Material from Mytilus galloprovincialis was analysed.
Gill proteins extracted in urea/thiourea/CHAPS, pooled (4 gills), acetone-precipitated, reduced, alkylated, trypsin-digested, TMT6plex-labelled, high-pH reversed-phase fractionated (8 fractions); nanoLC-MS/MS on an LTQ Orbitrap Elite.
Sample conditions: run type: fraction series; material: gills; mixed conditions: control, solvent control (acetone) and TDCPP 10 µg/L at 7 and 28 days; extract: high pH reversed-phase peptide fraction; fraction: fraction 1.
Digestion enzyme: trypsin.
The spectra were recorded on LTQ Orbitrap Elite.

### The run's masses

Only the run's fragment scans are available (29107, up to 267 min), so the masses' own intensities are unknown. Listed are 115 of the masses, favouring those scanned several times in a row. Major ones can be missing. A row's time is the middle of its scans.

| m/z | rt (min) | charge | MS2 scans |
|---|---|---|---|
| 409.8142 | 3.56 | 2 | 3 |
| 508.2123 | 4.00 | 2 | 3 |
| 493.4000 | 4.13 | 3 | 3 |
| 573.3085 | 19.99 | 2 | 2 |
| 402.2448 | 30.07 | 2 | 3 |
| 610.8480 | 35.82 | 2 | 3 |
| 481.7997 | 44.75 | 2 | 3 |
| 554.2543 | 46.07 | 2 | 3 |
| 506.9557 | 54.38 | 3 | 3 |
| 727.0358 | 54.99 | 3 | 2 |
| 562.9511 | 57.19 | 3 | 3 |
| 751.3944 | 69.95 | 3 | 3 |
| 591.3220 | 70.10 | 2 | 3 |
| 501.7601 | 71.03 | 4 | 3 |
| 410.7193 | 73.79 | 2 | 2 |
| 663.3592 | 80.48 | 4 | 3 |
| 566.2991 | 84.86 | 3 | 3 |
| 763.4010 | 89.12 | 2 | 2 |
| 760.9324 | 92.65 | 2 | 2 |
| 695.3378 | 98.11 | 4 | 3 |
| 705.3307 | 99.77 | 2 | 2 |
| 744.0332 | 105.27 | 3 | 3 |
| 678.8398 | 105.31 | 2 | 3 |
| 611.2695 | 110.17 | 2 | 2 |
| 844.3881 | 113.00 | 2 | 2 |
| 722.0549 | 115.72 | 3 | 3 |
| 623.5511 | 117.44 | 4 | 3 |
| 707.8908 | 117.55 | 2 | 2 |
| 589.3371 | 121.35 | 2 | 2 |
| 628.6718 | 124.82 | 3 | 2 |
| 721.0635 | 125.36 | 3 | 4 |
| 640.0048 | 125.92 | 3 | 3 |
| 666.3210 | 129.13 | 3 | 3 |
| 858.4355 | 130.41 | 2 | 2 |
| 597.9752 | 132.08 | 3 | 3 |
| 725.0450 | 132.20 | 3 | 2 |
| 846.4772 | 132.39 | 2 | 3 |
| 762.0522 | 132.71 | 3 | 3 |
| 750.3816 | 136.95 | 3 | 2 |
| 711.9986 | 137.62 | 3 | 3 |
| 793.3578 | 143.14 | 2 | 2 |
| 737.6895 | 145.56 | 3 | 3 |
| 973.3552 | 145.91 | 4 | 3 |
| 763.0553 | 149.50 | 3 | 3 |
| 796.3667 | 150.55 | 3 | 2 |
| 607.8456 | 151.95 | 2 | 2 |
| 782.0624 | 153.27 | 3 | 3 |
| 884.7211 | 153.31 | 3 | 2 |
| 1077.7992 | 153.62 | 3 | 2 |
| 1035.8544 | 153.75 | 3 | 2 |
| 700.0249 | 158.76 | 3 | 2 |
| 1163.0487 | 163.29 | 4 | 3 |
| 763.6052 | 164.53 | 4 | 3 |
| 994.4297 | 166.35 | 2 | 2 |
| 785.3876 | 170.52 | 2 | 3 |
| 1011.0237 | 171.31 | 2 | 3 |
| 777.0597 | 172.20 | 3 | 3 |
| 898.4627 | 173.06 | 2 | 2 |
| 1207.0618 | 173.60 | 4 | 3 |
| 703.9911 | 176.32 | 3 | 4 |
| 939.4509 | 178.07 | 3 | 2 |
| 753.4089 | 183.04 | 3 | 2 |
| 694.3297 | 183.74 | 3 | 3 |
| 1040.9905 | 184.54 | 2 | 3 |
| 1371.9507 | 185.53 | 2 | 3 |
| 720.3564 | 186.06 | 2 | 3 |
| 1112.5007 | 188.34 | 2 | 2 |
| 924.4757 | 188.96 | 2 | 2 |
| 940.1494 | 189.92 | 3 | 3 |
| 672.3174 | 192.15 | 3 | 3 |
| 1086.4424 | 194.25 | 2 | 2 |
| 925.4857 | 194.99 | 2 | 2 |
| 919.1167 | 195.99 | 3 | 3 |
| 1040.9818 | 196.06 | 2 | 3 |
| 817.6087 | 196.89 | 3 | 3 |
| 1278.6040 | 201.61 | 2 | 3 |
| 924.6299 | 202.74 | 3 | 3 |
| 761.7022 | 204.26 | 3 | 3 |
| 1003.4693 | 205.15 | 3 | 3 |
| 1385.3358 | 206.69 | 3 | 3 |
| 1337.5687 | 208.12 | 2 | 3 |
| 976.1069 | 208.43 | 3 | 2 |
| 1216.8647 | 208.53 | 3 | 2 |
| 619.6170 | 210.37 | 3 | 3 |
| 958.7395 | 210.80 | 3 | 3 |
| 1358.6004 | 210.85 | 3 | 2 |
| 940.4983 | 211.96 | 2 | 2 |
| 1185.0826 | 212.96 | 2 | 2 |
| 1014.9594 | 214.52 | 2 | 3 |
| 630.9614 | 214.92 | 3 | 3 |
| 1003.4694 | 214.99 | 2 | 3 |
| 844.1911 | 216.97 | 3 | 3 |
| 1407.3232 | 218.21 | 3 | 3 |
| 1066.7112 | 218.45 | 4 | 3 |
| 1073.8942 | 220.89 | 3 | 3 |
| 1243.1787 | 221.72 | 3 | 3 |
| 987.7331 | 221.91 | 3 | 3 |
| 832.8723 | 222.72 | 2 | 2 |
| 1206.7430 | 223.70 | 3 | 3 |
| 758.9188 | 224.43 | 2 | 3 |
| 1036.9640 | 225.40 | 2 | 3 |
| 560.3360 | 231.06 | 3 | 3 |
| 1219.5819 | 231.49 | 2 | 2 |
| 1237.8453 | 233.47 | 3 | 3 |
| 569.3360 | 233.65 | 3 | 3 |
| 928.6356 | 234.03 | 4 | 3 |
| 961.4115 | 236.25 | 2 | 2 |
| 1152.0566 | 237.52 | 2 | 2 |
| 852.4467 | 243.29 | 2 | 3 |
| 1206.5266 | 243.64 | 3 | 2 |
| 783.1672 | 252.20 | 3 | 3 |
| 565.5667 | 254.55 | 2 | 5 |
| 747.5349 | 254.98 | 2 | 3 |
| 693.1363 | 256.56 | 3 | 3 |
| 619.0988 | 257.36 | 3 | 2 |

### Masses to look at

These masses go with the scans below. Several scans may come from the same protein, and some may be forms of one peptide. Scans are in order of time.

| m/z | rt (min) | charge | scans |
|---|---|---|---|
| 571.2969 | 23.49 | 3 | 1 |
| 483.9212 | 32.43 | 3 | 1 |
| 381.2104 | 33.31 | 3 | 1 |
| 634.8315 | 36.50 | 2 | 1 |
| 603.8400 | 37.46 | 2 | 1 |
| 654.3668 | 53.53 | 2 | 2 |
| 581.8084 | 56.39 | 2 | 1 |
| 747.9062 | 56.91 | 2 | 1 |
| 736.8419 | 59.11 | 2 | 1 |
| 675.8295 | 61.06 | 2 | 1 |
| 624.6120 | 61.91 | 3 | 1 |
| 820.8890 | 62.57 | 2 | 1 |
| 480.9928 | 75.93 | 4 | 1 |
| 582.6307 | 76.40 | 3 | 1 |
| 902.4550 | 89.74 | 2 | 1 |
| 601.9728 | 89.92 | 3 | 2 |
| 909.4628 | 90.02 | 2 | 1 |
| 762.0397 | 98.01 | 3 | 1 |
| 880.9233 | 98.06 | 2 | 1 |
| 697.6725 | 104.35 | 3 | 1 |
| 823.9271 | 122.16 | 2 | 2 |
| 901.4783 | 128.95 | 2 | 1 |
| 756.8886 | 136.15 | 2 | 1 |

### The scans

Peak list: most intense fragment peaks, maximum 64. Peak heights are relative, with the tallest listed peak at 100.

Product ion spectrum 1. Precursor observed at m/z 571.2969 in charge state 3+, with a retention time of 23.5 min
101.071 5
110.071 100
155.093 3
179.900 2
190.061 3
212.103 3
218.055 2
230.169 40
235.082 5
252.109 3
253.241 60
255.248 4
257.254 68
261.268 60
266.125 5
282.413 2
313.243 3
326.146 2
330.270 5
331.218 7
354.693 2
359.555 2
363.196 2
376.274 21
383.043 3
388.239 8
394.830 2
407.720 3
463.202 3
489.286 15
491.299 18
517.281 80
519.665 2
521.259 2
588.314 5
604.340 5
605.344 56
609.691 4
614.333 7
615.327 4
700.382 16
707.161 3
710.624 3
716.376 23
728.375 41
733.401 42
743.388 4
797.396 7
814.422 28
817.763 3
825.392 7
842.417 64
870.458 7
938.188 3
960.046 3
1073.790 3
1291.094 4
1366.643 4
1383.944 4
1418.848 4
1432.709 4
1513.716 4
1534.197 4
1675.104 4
Sequence: [+229.1629]-TGEPNNHQNDK[+229.1629]
Estimated confidence: near certain
From: C-type lectin domain-containing protein (MGAL_10B066371, A0A8B6DQ42)
Annotated peaks: [(376.27, "y1"), (491.30, "y2"), (605.34, "y3"), (733.40, "y4"), (870.46, "y5"), (331.22, "b1"), (388.24, "b2"), (517.28, "b3"), (614.33, "b4"), (728.38, "b5"), (842.42, "b6"), (588.31, "y3-NH3"), (716.38, "y4-NH3"), (825.39, "b6-NH3"), (489.29, "a3"), (700.38, "a5"), (814.42, "a6"), (212.10, "internal PN"), (252.11, "internal NH"), (266.13, "internal HQ"), (326.15, "internal PNN"), (463.20, "internal PNNH"), (101.07, "immonium Q"), (110.07, "immonium H"), (230.17, "whole tag")]

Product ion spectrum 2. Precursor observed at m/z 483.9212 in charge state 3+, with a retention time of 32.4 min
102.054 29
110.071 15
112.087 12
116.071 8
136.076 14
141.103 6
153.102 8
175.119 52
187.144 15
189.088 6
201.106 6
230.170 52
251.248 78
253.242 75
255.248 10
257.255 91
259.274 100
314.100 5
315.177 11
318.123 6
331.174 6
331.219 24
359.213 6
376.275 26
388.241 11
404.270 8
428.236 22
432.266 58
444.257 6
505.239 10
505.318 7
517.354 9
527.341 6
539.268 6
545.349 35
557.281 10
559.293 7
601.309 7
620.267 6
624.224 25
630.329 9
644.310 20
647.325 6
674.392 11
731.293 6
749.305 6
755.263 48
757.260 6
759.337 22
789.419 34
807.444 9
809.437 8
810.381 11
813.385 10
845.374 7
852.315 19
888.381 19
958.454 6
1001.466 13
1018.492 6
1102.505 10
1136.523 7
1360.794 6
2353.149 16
Sequence: [+229.1629]-TTLEDSENRR
Estimated confidence: near certain
From: Uncharacterized protein (MGAL_10B048308, A0A8B6EZ72)
Annotated peaks: [(175.12, "y1"), (331.17, "y5^2"), (1018.49, "y8"), (331.22, "b1"), (432.27, "b2"), (545.35, "b3"), (674.39, "b4"), (789.42, "b5"), (428.24, "y3-NH3"), (557.28, "y4-NH3"), (644.31, "y5-NH3"), (759.34, "y6-NH3"), (888.38, "y7-NH3"), (1001.47, "y8-NH3"), (527.34, "b3-H2O"), (1102.51, "b8-NH3"), (404.27, "a2"), (517.35, "a3"), (102.05, "immonium E"), (112.09, "immonium R-NH3"), (230.17, "whole tag")]

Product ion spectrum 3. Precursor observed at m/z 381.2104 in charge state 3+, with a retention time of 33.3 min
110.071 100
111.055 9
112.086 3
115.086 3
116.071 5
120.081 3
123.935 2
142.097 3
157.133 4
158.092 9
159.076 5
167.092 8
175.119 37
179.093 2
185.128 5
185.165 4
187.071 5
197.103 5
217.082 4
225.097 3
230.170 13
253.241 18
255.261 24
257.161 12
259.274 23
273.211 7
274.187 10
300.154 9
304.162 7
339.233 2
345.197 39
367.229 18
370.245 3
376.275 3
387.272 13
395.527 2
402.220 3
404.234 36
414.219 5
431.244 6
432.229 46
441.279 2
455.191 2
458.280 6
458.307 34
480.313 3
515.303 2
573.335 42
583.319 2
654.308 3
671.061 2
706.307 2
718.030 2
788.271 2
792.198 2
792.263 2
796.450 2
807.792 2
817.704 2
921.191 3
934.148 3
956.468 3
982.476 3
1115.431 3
Sequence: [+229.1629]-DSHDALVR
Estimated confidence: near certain
From: Tyrosine-protein kinase (MGAL_10B049255, A0A8B6GCL8)
Annotated peaks: [(175.12, "y1"), (274.19, "y2"), (387.27, "y3"), (458.31, "y4"), (573.34, "y5"), (345.20, "b1"), (432.23, "b2"), (158.09, "y1-NH3"), (257.16, "y2-NH3"), (370.25, "y3-NH3"), (441.28, "y4-NH3"), (414.22, "b2-H2O"), (404.23, "a2"), (157.13, "internal AL-CO"), (159.08, "internal DA-CO"), (185.13, "internal AL"), (187.07, "internal DA"), (197.10, "internal SH-CO"), (225.10, "internal SH"), (300.15, "internal DAL"), (110.07, "immonium H"), (112.09, "immonium R-NH3"), (230.17, "whole tag")]

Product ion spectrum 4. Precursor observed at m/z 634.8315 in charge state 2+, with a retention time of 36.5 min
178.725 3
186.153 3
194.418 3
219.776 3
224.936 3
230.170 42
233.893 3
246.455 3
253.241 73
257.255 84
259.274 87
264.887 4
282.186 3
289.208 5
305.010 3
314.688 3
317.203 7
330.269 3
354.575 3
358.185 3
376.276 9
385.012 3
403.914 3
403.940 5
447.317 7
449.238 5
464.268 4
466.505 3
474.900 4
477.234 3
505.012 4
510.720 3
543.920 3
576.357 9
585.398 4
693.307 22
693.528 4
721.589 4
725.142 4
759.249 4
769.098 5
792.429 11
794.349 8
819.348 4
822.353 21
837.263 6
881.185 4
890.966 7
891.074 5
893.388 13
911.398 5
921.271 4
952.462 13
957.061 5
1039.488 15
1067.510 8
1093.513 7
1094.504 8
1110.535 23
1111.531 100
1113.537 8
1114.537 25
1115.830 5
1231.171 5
Sequence: [+229.1629]-SC[+57.0215]TDEAK[+229.1629]
Estimated confidence: very likely
From: Armadillo repeat-containing protein 6 (MGAL_10B009635, A0A8B6HU75)
Annotated peaks: [(376.28, "y1"), (447.32, "y2"), (576.36, "y3"), (792.43, "y5"), (952.46, "y6"), (317.20, "b1"), (477.23, "b2"), (693.31, "b4"), (822.35, "b5"), (893.39, "b6"), (289.21, "a1"), (449.24, "a2"), (230.17, "whole tag")]

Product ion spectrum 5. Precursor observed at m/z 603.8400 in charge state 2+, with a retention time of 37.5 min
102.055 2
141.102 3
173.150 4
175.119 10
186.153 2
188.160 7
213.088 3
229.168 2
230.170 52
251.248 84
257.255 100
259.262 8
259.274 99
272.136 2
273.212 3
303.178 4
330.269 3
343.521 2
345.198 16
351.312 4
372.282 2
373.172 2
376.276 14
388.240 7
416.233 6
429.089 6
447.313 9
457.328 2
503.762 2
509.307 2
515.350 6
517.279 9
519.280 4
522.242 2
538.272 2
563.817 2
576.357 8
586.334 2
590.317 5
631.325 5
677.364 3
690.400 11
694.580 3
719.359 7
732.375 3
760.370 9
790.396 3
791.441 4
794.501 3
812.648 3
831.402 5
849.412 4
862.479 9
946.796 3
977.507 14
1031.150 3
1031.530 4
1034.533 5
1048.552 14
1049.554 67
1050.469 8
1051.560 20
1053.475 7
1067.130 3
Sequence: [+229.1629]-DATNEAK[+229.1629]
Estimated confidence: near certain
From: THO complex subunit 5 (MGAL_10B066275, A0A8B6GG23)
Annotated peaks: [(376.28, "y1"), (447.31, "y2"), (576.36, "y3"), (690.40, "y4"), (791.44, "y5"), (862.48, "y6"), (345.20, "b1"), (416.23, "b2"), (517.28, "b3"), (631.33, "b4"), (760.37, "b5"), (831.40, "b6"), (388.24, "a2"), (732.38, "a5"), (102.06, "immonium E"), (230.17, "whole tag")]

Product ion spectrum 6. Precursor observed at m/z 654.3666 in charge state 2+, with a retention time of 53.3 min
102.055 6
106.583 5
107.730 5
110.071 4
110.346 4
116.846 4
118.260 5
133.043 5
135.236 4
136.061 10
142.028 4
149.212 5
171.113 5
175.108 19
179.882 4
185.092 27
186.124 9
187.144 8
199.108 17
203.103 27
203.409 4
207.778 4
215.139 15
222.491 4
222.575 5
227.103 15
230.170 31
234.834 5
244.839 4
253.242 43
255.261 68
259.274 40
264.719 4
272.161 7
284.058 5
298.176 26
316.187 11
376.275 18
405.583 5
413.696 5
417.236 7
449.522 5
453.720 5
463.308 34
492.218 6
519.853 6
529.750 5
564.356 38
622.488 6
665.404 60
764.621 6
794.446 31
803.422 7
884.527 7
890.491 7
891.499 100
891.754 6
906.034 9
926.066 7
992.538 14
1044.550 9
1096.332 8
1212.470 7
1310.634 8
Sequence: TTITPETTSK[+229.1629]
Estimated confidence: near certain
From: EF-hand domain-containing protein (MGAL_10B052765, A0A8B6EQ50)
Annotated peaks: [(376.28, "y1"), (463.31, "y2"), (564.36, "y3"), (665.40, "y4"), (794.45, "y5"), (891.50, "y6"), (992.54, "y7"), (203.10, "b2"), (316.19, "b3"), (417.24, "b4"), (185.09, "b2-H2O"), (298.18, "b3-H2O"), (175.11, "a2"), (171.11, "internal TP-CO"), (187.14, "internal TI-CO"), (199.11, "internal TP"), (215.14, "internal TI"), (227.10, "internal PE"), (102.06, "immonium E"), (230.17, "whole tag")]

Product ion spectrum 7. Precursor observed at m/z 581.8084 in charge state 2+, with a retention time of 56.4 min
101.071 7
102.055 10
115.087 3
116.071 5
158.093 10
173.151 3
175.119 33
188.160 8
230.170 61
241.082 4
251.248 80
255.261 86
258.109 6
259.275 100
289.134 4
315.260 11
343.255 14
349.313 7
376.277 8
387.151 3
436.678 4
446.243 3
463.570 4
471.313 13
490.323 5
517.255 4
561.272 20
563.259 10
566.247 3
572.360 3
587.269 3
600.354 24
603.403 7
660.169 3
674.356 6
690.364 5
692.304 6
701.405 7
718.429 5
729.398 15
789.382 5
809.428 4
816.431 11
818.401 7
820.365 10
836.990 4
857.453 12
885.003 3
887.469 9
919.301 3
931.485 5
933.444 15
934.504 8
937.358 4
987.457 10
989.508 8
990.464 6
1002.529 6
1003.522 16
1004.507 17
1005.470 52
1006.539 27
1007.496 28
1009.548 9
Sequence: [+229.1629]-IQEEQMR
Estimated confidence: near certain
From: Splicing factor 3B subunit 2 (MGAL_10B087841, A0A8B6G4L4)
Annotated peaks: [(175.12, "y1"), (563.26, "y4"), (692.30, "y5"), (820.37, "y6"), (343.26, "b1"), (471.31, "b2"), (600.35, "b3"), (729.40, "b4"), (857.45, "b5"), (158.09, "y1-NH3"), (289.13, "y2-NH3"), (315.26, "a1"), (572.36, "a3"), (701.41, "a4"), (101.07, "immonium Q"), (102.06, "immonium E"), (230.17, "whole tag")]

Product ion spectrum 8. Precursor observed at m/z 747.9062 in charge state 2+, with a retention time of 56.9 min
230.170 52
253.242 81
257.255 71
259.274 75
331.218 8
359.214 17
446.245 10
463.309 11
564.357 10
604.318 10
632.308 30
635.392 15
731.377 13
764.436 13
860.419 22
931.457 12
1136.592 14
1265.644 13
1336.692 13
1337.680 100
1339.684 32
Sequence: [+229.1629]-ESGEVEATSK[+229.1629]
Estimated confidence: near certain
From: Dynein axonemal heavy chain 7 (MGAL_10B016039, A0A8B6FCI2)
Annotated peaks: [(463.31, "y2"), (564.36, "y3"), (635.39, "y4"), (764.44, "y5"), (1136.59, "y9"), (359.21, "b1"), (446.25, "b2"), (632.31, "b4"), (731.38, "b5"), (860.42, "b6"), (931.46, "b7"), (331.22, "a1"), (604.32, "a4"), (230.17, "whole tag")]

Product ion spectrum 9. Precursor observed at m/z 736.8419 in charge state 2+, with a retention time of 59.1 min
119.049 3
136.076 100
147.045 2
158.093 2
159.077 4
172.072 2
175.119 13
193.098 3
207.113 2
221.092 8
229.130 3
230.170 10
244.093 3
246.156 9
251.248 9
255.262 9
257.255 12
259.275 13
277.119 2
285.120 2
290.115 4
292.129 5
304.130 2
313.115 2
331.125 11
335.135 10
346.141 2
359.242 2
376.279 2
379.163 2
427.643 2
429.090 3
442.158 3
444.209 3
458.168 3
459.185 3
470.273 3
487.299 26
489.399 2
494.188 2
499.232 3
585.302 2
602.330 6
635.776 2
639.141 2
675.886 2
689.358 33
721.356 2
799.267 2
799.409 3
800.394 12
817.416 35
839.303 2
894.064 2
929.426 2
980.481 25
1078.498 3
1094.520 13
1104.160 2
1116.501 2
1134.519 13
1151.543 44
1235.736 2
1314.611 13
Sequence: SAYGNYQSDQIAR
Estimated confidence: near certain
From: Cilia- and flagella-associated protein 77 (MGAL_10B044027, A0A8B6F8W6)
Annotated peaks: [(175.12, "y1"), (246.16, "y2"), (359.24, "y3"), (487.30, "y4"), (602.33, "y5"), (689.36, "y6"), (817.42, "y7"), (980.48, "y8"), (1094.52, "y9"), (1151.54, "y10"), (1314.61, "y11"), (159.08, "b2"), (379.16, "b4"), (158.09, "y1-NH3"), (229.13, "y2-NH3"), (470.27, "y4-NH3"), (585.30, "y5-NH3"), (799.41, "y7-H2O"), (800.39, "y7-NH3"), (1134.52, "y10-NH3"), (304.13, "b3-H2O"), (172.07, "internal GN"), (193.10, "internal YG-CO"), (221.09, "internal YG"), (244.09, "internal DQ"), (292.13, "internal YQ"), (313.12, "internal QSD-H2O"), (331.13, "internal QSD"), (335.14, "internal YGN"), (444.21, "internal SDQI"), (459.19, "internal QSDQ"), (494.19, "internal YQSD"), (136.08, "immonium Y")]

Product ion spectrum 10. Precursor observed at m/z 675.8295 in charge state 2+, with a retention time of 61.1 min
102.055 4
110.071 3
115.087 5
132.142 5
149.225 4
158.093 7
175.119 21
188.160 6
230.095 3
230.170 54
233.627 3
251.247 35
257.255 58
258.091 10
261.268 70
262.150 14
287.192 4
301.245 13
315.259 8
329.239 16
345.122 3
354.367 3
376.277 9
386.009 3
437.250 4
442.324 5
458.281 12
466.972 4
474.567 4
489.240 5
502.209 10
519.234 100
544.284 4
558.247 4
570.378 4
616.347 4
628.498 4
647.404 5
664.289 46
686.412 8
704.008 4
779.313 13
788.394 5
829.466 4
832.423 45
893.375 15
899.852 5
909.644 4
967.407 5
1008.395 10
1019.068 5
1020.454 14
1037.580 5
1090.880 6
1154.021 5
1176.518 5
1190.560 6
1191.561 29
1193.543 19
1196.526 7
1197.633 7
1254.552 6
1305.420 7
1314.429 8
Sequence: [+229.1629]-IDGTTDPC[+57.0215]SR
Estimated confidence: near certain
From: Uncharacterized protein (MGAL_10B093466, A0A8B6BXC1)
Annotated peaks: [(175.12, "y1"), (262.15, "y2"), (519.23, "y4"), (893.38, "y8"), (1008.40, "y9"), (458.28, "b2"), (616.35, "b4"), (832.42, "b6"), (158.09, "y1-NH3"), (502.21, "y4-NH3"), (315.26, "a1"), (345.12, "internal PC[+57.0215]S"), (230.17, "whole tag")]

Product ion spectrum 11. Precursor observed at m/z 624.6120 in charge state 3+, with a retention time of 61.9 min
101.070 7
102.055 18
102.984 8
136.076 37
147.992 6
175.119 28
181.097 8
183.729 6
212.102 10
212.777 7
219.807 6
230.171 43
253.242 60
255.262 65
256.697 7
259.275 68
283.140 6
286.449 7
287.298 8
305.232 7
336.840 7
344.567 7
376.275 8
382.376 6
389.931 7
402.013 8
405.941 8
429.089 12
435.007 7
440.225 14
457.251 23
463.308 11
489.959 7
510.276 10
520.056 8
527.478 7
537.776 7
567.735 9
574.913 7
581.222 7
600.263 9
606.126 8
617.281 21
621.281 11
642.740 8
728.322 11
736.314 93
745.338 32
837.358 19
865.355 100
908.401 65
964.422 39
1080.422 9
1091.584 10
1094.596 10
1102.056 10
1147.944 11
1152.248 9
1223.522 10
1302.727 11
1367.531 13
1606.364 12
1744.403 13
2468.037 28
Sequence: [+229.1629]-SGSC[+57.0215]DEVYQC[+57.0215]PNAR
Estimated confidence: near certain
From: Uncharacterized protein (MGAL_10B080421, A0A8B6HF91)
Annotated peaks: [(175.12, "y1"), (457.25, "y4"), (617.28, "y5"), (745.34, "y6"), (908.40, "y7"), (621.28, "b4"), (736.31, "b5"), (865.36, "b6"), (964.42, "b7"), (440.23, "y4-NH3"), (837.36, "a6"), (212.10, "internal PN"), (283.14, "internal PNA"), (101.07, "immonium Q"), (102.06, "immonium E"), (136.08, "immonium Y"), (230.17, "whole tag")]

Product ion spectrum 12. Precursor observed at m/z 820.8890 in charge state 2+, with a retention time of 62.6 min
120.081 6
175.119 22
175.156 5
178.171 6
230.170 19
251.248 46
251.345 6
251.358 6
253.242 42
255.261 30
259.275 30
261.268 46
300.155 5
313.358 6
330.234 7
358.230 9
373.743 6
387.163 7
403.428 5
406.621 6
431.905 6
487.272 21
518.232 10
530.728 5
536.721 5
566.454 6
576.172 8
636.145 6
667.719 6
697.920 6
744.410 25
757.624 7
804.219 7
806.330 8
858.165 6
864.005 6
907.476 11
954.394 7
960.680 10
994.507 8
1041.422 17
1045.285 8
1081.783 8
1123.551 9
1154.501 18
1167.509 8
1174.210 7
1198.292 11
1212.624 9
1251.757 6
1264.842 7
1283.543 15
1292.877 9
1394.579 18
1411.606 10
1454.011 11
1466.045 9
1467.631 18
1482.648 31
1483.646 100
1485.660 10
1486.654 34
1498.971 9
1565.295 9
Sequence: [+229.1629]-QELSGYSENNDR
Estimated confidence: near certain
From: Protein phosphatase 1 regulatory subunit 32 (MGAL_10B083336, A0A8B6DUH0)
Annotated peaks: [(175.12, "y1"), (518.23, "y4"), (954.39, "y8"), (1041.42, "y9"), (1154.50, "y10"), (1283.54, "y11"), (358.23, "b1"), (487.27, "b2"), (744.41, "b5"), (907.48, "b6"), (994.51, "b7"), (1123.55, "b8"), (387.16, "y3-NH3"), (330.23, "a1"), (230.17, "whole tag")]

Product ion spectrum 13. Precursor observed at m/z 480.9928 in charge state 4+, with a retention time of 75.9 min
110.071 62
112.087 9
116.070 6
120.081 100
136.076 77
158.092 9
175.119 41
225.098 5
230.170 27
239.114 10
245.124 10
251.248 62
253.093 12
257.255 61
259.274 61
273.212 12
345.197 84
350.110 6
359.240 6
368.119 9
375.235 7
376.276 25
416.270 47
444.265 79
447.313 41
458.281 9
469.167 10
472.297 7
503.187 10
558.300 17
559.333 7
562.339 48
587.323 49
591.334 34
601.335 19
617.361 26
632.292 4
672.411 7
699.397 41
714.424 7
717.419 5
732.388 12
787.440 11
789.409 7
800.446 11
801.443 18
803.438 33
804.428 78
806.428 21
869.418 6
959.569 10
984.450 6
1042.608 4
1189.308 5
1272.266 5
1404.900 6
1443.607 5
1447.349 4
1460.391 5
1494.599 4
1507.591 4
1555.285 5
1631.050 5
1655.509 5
Sequence: [+229.1629]-DVFYDDHTHDAK[+229.1629]
Estimated confidence: near certain
From: Protein phosphatase 1 regulatory subunit 32 (MGAL_10B083336, A0A8B6DUH0)
Annotated peaks: [(376.28, "y1"), (447.31, "y2"), (562.34, "y3"), (699.40, "y4"), (800.45, "y5"), (345.20, "b1"), (444.27, "b2"), (591.33, "b3"), (869.42, "b5"), (984.45, "b6"), (416.27, "a2"), (225.10, "internal DH-CO"), (239.11, "internal HT"), (253.09, "internal DH"), (368.12, "internal DDH"), (469.17, "internal DDHT"), (110.07, "immonium H"), (120.08, "immonium F"), (136.08, "immonium Y"), (230.17, "whole tag")]

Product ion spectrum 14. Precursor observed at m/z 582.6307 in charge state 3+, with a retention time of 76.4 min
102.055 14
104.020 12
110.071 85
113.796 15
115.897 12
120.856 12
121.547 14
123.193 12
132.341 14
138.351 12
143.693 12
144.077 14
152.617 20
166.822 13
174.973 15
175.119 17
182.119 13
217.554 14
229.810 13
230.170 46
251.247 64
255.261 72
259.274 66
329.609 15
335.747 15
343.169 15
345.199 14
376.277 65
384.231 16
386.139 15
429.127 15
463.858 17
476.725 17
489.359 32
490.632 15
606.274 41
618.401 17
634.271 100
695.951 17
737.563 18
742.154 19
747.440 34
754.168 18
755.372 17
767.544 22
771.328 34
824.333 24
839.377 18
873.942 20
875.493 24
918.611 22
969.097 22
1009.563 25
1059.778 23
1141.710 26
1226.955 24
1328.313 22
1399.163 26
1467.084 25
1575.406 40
Sequence: [+229.1629]-DC[+57.0215]EHEVEEIK[+229.1629]
Estimated confidence: very likely
From: ZMYND11 (MGAL_10B028876, A0A8B6BFZ3)
Annotated peaks: [(376.28, "y1"), (489.36, "y2"), (618.40, "y3"), (747.44, "y4"), (345.20, "b1"), (634.27, "b3"), (771.33, "b4"), (606.27, "a3"), (102.06, "immonium E"), (110.07, "immonium H"), (230.17, "whole tag")]

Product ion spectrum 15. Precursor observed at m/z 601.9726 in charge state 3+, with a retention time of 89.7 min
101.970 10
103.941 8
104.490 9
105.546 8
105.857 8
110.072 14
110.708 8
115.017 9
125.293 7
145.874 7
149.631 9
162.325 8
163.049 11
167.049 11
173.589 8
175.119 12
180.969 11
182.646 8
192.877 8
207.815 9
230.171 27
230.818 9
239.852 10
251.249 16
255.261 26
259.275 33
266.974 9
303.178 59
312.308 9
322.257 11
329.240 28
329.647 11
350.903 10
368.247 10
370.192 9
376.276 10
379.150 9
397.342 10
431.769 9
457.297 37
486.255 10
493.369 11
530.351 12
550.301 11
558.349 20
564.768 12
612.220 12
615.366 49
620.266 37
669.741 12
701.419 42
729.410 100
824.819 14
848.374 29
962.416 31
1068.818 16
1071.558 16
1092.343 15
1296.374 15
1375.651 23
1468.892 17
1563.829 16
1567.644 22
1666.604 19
Sequence: [+229.1629]-VQTGNINDLSDDQR
Estimated confidence: near certain
From: phenylalanine--tRNA ligase (MGAL_10B027960, A0A8B6EBF2)
Annotated peaks: [(175.12, "y1"), (303.18, "y2"), (620.27, "y5"), (848.37, "y7"), (962.42, "y8"), (329.24, "b1"), (457.30, "b2"), (558.35, "b3"), (615.37, "b4"), (729.41, "b5"), (1071.56, "b8"), (530.35, "a3"), (701.42, "a5"), (230.17, "whole tag")]

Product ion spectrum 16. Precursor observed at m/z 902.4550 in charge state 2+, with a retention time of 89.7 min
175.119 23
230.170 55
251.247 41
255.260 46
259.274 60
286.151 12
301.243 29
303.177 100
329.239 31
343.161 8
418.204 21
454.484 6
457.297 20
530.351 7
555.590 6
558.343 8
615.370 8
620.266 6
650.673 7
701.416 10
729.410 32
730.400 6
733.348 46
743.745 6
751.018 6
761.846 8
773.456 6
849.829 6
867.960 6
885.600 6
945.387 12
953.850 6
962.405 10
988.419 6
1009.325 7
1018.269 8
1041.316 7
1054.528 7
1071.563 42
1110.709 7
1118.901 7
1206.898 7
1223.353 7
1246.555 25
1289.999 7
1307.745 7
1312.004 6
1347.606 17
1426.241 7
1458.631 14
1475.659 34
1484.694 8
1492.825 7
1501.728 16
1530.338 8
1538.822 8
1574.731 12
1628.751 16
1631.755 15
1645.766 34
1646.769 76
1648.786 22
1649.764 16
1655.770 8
The same neutral mass as scan 15, at another charge and at about the same time. Shared peaks include that scan's b3, b4, b5, b8, y1, y2, y5 and y8.
Sequence: [+229.1629]-VQTGNINDLSDDQR
Estimated confidence: near certain
From: phenylalanine--tRNA ligase (MGAL_10B027960, A0A8B6EBF2)
Annotated peaks: [(175.12, "y1"), (303.18, "y2"), (418.20, "y3"), (620.27, "y5"), (733.35, "y6"), (962.41, "y8"), (1246.56, "y11"), (1347.61, "y12"), (1475.66, "y13"), (329.24, "b1"), (457.30, "b2"), (558.34, "b3"), (615.37, "b4"), (729.41, "b5"), (1071.56, "b8"), (1501.73, "b12"), (286.15, "y2-NH3"), (945.39, "y8-NH3"), (1458.63, "y13-NH3"), (1054.53, "b8-NH3"), (1484.69, "b12-NH3"), (301.24, "a1"), (530.35, "a3"), (701.42, "a5"), (343.16, "internal IND"), (230.17, "whole tag")]

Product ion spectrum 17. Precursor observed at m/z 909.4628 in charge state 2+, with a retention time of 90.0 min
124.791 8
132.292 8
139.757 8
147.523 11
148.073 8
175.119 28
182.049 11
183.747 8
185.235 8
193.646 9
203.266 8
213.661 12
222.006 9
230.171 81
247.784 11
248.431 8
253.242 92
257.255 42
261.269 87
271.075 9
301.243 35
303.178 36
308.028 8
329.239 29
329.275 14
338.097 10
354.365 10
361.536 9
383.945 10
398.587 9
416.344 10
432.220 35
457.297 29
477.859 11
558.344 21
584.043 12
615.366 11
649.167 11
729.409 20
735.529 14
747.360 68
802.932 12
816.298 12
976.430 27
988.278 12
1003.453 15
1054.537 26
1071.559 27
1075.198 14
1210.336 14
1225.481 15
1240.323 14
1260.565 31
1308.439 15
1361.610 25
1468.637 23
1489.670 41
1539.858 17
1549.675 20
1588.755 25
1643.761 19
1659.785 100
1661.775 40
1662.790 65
Sequence: no confident match

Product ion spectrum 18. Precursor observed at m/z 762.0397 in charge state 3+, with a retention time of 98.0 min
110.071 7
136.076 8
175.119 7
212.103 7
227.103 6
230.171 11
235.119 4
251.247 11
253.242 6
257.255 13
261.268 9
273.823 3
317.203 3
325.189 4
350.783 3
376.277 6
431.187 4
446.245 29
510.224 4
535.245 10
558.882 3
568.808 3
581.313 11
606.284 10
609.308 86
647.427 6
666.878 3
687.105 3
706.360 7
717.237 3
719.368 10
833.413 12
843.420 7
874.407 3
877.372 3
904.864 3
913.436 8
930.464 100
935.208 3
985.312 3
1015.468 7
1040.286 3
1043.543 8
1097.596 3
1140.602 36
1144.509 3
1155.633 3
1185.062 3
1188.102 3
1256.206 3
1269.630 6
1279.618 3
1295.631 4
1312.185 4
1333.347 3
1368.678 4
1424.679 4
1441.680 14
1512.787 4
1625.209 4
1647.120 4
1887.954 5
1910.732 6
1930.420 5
Sequence: [+229.1629]-SEYPHGDEPLPNLASGSER
Estimated confidence: near certain
From: Protein phosphatase 1 regulatory subunit 32 (MGAL_10B083336, A0A8B6DUH0)
Annotated peaks: [(175.12, "y1"), (535.25, "y5"), (606.28, "y6"), (719.37, "y7"), (833.41, "y8"), (930.46, "y9"), (1043.54, "y10"), (1140.60, "y11"), (1269.63, "y12"), (1441.68, "y14"), (317.20, "b1"), (446.25, "b2"), (609.31, "b3"), (706.36, "b4"), (843.42, "b5"), (1015.47, "b7"), (1144.51, "b8"), (431.19, "y4-NH3"), (913.44, "y9-NH3"), (581.31, "a3"), (212.10, "internal PN"), (227.10, "internal EP"), (235.12, "internal PH"), (325.19, "internal LPN"), (110.07, "immonium H"), (136.08, "immonium Y"), (230.17, "whole tag")]

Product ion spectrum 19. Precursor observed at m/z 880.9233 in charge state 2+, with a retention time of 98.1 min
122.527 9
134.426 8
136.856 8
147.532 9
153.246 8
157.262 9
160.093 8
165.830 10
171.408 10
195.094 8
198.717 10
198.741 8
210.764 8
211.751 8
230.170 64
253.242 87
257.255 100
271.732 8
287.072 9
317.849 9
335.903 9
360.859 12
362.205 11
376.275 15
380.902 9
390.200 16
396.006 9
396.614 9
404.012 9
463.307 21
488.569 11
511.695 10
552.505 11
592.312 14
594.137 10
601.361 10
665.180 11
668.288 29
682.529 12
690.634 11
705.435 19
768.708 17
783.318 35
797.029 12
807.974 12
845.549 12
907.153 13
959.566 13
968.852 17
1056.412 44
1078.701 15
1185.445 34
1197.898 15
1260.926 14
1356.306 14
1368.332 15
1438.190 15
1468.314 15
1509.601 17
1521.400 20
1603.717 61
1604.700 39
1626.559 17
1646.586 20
Sequence: [+229.1629]-C[+57.0215]YDDASDELSK[+229.1629]
Estimated confidence: near certain
From: Uncharacterized protein (MGAL_10B080421, A0A8B6HF91)
Annotated peaks: [(376.28, "y1"), (463.31, "y2"), (705.44, "y4"), (390.20, "b1"), (668.29, "b3"), (783.32, "b4"), (1056.41, "b7"), (1185.45, "b8"), (362.21, "a1"), (230.17, "whole tag")]

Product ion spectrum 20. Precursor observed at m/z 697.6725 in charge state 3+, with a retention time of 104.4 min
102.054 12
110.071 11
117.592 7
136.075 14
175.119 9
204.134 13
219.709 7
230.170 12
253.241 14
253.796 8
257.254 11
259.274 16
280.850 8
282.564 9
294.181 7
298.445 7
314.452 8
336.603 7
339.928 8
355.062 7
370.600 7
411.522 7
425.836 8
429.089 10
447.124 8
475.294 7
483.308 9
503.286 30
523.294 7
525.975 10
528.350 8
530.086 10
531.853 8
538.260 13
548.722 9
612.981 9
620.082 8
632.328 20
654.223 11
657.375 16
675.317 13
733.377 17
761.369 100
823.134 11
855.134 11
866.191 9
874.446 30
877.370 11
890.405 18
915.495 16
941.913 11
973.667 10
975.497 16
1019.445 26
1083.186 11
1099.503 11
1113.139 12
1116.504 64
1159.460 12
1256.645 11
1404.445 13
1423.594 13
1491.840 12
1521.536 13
Sequence: [+229.1629]-LC[+57.0215]EELTPENTHSEFR
Estimated confidence: near certain
From: Dynein axonemal heavy chain 7 (MGAL_10B016039, A0A8B6FCI2)
Annotated peaks: [(175.12, "y1"), (538.26, "y4"), (675.32, "y5"), (890.41, "y7"), (1019.45, "y8"), (1116.50, "y9"), (503.29, "b2"), (632.33, "b3"), (761.37, "b4"), (874.45, "b5"), (975.50, "b6"), (475.29, "a2"), (733.38, "a4"), (102.05, "immonium E"), (110.07, "immonium H"), (230.17, "whole tag")]

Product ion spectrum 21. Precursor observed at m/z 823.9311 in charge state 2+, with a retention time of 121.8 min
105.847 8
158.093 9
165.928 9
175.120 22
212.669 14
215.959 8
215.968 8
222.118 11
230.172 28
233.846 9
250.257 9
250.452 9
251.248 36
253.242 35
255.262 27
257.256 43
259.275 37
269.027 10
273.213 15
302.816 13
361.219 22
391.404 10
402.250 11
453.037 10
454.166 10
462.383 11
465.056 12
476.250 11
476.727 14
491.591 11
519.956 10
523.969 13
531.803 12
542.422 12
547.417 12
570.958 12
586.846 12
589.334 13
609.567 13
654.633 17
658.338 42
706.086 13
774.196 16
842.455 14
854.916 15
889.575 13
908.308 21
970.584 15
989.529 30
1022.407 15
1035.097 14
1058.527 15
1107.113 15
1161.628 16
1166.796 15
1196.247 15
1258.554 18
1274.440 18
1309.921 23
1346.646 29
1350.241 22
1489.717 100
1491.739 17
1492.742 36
Sequence: [+229.1629]-ANQDLASELDSVR
Estimated confidence: near certain
From: Uncharacterized protein (MGAL_10B048308, A0A8B6EZ72)
Annotated peaks: [(175.12, "y1"), (361.22, "y3"), (476.25, "y4"), (589.33, "y5"), (989.53, "y9"), (1346.65, "y12"), (658.34, "b4"), (842.46, "b6"), (1058.53, "b8"), (158.09, "y1-NH3"), (273.21, "a1"), (230.17, "whole tag")]

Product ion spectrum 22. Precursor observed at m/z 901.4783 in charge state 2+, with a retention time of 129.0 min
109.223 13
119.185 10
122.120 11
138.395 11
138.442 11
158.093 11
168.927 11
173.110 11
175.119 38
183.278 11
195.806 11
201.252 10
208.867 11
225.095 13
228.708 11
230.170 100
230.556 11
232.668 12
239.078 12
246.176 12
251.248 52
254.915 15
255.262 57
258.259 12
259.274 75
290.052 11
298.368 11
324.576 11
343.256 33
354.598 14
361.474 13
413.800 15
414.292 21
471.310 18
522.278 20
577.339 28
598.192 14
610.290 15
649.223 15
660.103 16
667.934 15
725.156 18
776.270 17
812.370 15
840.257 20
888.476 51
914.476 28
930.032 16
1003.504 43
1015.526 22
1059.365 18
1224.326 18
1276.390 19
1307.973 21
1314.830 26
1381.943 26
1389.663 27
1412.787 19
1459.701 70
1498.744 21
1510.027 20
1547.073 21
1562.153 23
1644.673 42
Sequence: [+229.1629]-IAGVNDDTIGLEAER
Estimated confidence: near certain
From: TIR domain-containing protein (MGAL_10B015396, A0A8B6CSD7)
Annotated peaks: [(175.12, "y1"), (888.48, "y8"), (1003.50, "y9"), (1459.70, "y14"), (343.26, "b1"), (414.29, "b2"), (471.31, "b3"), (914.48, "b7"), (1015.53, "b8"), (158.09, "y1-NH3"), (230.17, "whole tag")]

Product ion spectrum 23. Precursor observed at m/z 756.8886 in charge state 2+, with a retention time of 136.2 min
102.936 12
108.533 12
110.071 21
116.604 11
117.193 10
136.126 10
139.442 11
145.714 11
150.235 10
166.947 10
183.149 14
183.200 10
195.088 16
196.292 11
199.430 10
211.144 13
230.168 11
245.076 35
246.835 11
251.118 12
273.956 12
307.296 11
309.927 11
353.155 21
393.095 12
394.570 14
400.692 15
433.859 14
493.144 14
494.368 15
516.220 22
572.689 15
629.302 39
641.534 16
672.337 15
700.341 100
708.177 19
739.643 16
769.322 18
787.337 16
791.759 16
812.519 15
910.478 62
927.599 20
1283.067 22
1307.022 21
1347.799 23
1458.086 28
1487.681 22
Sequence: HSQYLAPLIVGAED
Estimated confidence: likely
From: a variant or close relative of Outer dense fiber protein 3 (MGAL_10B080979, A0A8B6DGA0), if the peptide is right
Annotated peaks: [(353.16, "b3"), (516.22, "b4"), (629.30, "b5"), (700.34, "b6"), (910.48, "b8"), (245.08, "y2-H2O"), (110.07, "immonium H")]

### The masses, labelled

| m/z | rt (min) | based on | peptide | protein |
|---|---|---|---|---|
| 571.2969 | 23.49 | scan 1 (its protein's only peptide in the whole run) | [+229.1629]-TGEPNNHQNDK[+229.1629] | C-type lectin domain-containing protein (A0A8B6DQ42) (rests on one peptide) |
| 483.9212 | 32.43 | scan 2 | [+229.1629]-TTLEDSENRR | Uncharacterized protein (A0A8B6EZ72) |
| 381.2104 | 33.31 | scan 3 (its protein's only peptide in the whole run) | [+229.1629]-DSHDALVR | Tyrosine-protein kinase (A0A8B6GCL8) (rests on one peptide) |
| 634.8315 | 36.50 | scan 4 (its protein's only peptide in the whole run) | [+229.1629]-SC[+57.0215]TDEAK[+229.1629] | Armadillo repeat-containing protein 6 (A0A8B6HU75) (rests on one peptide) |
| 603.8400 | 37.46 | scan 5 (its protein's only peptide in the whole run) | [+229.1629]-DATNEAK[+229.1629] | THO complex subunit 5 (A0A8B6GG23) (rests on one peptide) |
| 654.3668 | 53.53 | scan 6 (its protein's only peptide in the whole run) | TTITPETTSK[+229.1629] | EF-hand domain-containing protein (A0A8B6EQ50) (rests on one peptide) |
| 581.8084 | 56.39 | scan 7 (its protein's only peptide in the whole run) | [+229.1629]-IQEEQMR | Splicing factor 3B subunit 2 (A0A8B6G4L4) (rests on one peptide) |
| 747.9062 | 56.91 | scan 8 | [+229.1629]-ESGEVEATSK[+229.1629] | Dynein axonemal heavy chain 7 (A0A8B6FCI2) |
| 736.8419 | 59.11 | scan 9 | SAYGNYQSDQIAR | Cilia- and flagella-associated protein 77 (A0A8B6F8W6) |
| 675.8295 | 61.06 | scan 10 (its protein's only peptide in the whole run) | [+229.1629]-IDGTTDPC[+57.0215]SR | Uncharacterized protein (A0A8B6BXC1) (rests on one peptide) |
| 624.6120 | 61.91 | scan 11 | [+229.1629]-SGSC[+57.0215]DEVYQC[+57.0215]PNAR | Uncharacterized protein (A0A8B6HF91) |
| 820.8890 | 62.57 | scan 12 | [+229.1629]-QELSGYSENNDR | Protein phosphatase 1 regulatory subunit 32 (A0A8B6DUH0) |
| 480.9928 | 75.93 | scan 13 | [+229.1629]-DVFYDDHTHDAK[+229.1629] | Protein phosphatase 1 regulatory subunit 32 (A0A8B6DUH0) |
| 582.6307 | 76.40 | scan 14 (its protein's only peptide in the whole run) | [+229.1629]-DC[+57.0215]EHEVEEIK[+229.1629] | ZMYND11 (A0A8B6BFZ3) (rests on one peptide) |
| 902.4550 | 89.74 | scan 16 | [+229.1629]-VQTGNINDLSDDQR | phenylalanine--tRNA ligase (A0A8B6EBF2) |
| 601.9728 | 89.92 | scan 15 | [+229.1629]-VQTGNINDLSDDQR | phenylalanine--tRNA ligase (A0A8B6EBF2) |
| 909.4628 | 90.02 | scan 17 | no label | - |
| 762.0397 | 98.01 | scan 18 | [+229.1629]-SEYPHGDEPLPNLASGSER | Protein phosphatase 1 regulatory subunit 32 (A0A8B6DUH0) |
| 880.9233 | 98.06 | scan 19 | [+229.1629]-C[+57.0215]YDDASDELSK[+229.1629] | Uncharacterized protein (A0A8B6HF91) |
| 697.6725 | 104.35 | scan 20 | [+229.1629]-LC[+57.0215]EELTPENTHSEFR | Dynein axonemal heavy chain 7 (A0A8B6FCI2) |
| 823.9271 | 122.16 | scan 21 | [+229.1629]-ANQDLASELDSVR | Uncharacterized protein (A0A8B6EZ72) |
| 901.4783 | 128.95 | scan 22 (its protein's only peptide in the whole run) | [+229.1629]-IAGVNDDTIGLEAER | TIR domain-containing protein (A0A8B6CSD7) (rests on one peptide) |
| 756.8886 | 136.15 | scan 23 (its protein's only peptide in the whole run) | HSQYLAPLIVGAED (uncertain) | a variant or close relative of Outer dense fiber protein 3 (A0A8B6DGA0), if the peptide is right (rests on one peptide) |

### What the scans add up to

- Scans 2 and 21: 2 peptides of Uncharacterized protein (MGAL_10B048308, A0A8B6EZ72). These scans cover residues 218-227 and 534-546 of its 589 residues.
- Scans 8 and 20: 2 peptides of Dynein axonemal heavy chain 7 (MGAL_10B016039, A0A8B6FCI2). These scans cover residues 2613-2622 and 3484-3498 of its 4006 residues.
- Scans 11 and 19: 2 peptides of Uncharacterized protein (MGAL_10B080421, A0A8B6HF91). These scans cover residues 19-32 and 127-137 of its 191 residues.
- Scans 12, 13 and 18: 3 peptides of Protein phosphatase 1 regulatory subunit 32 (MGAL_10B083336, A0A8B6DUH0). These scans cover residues 236-254, 348-359 and 439-450 of its 458 residues.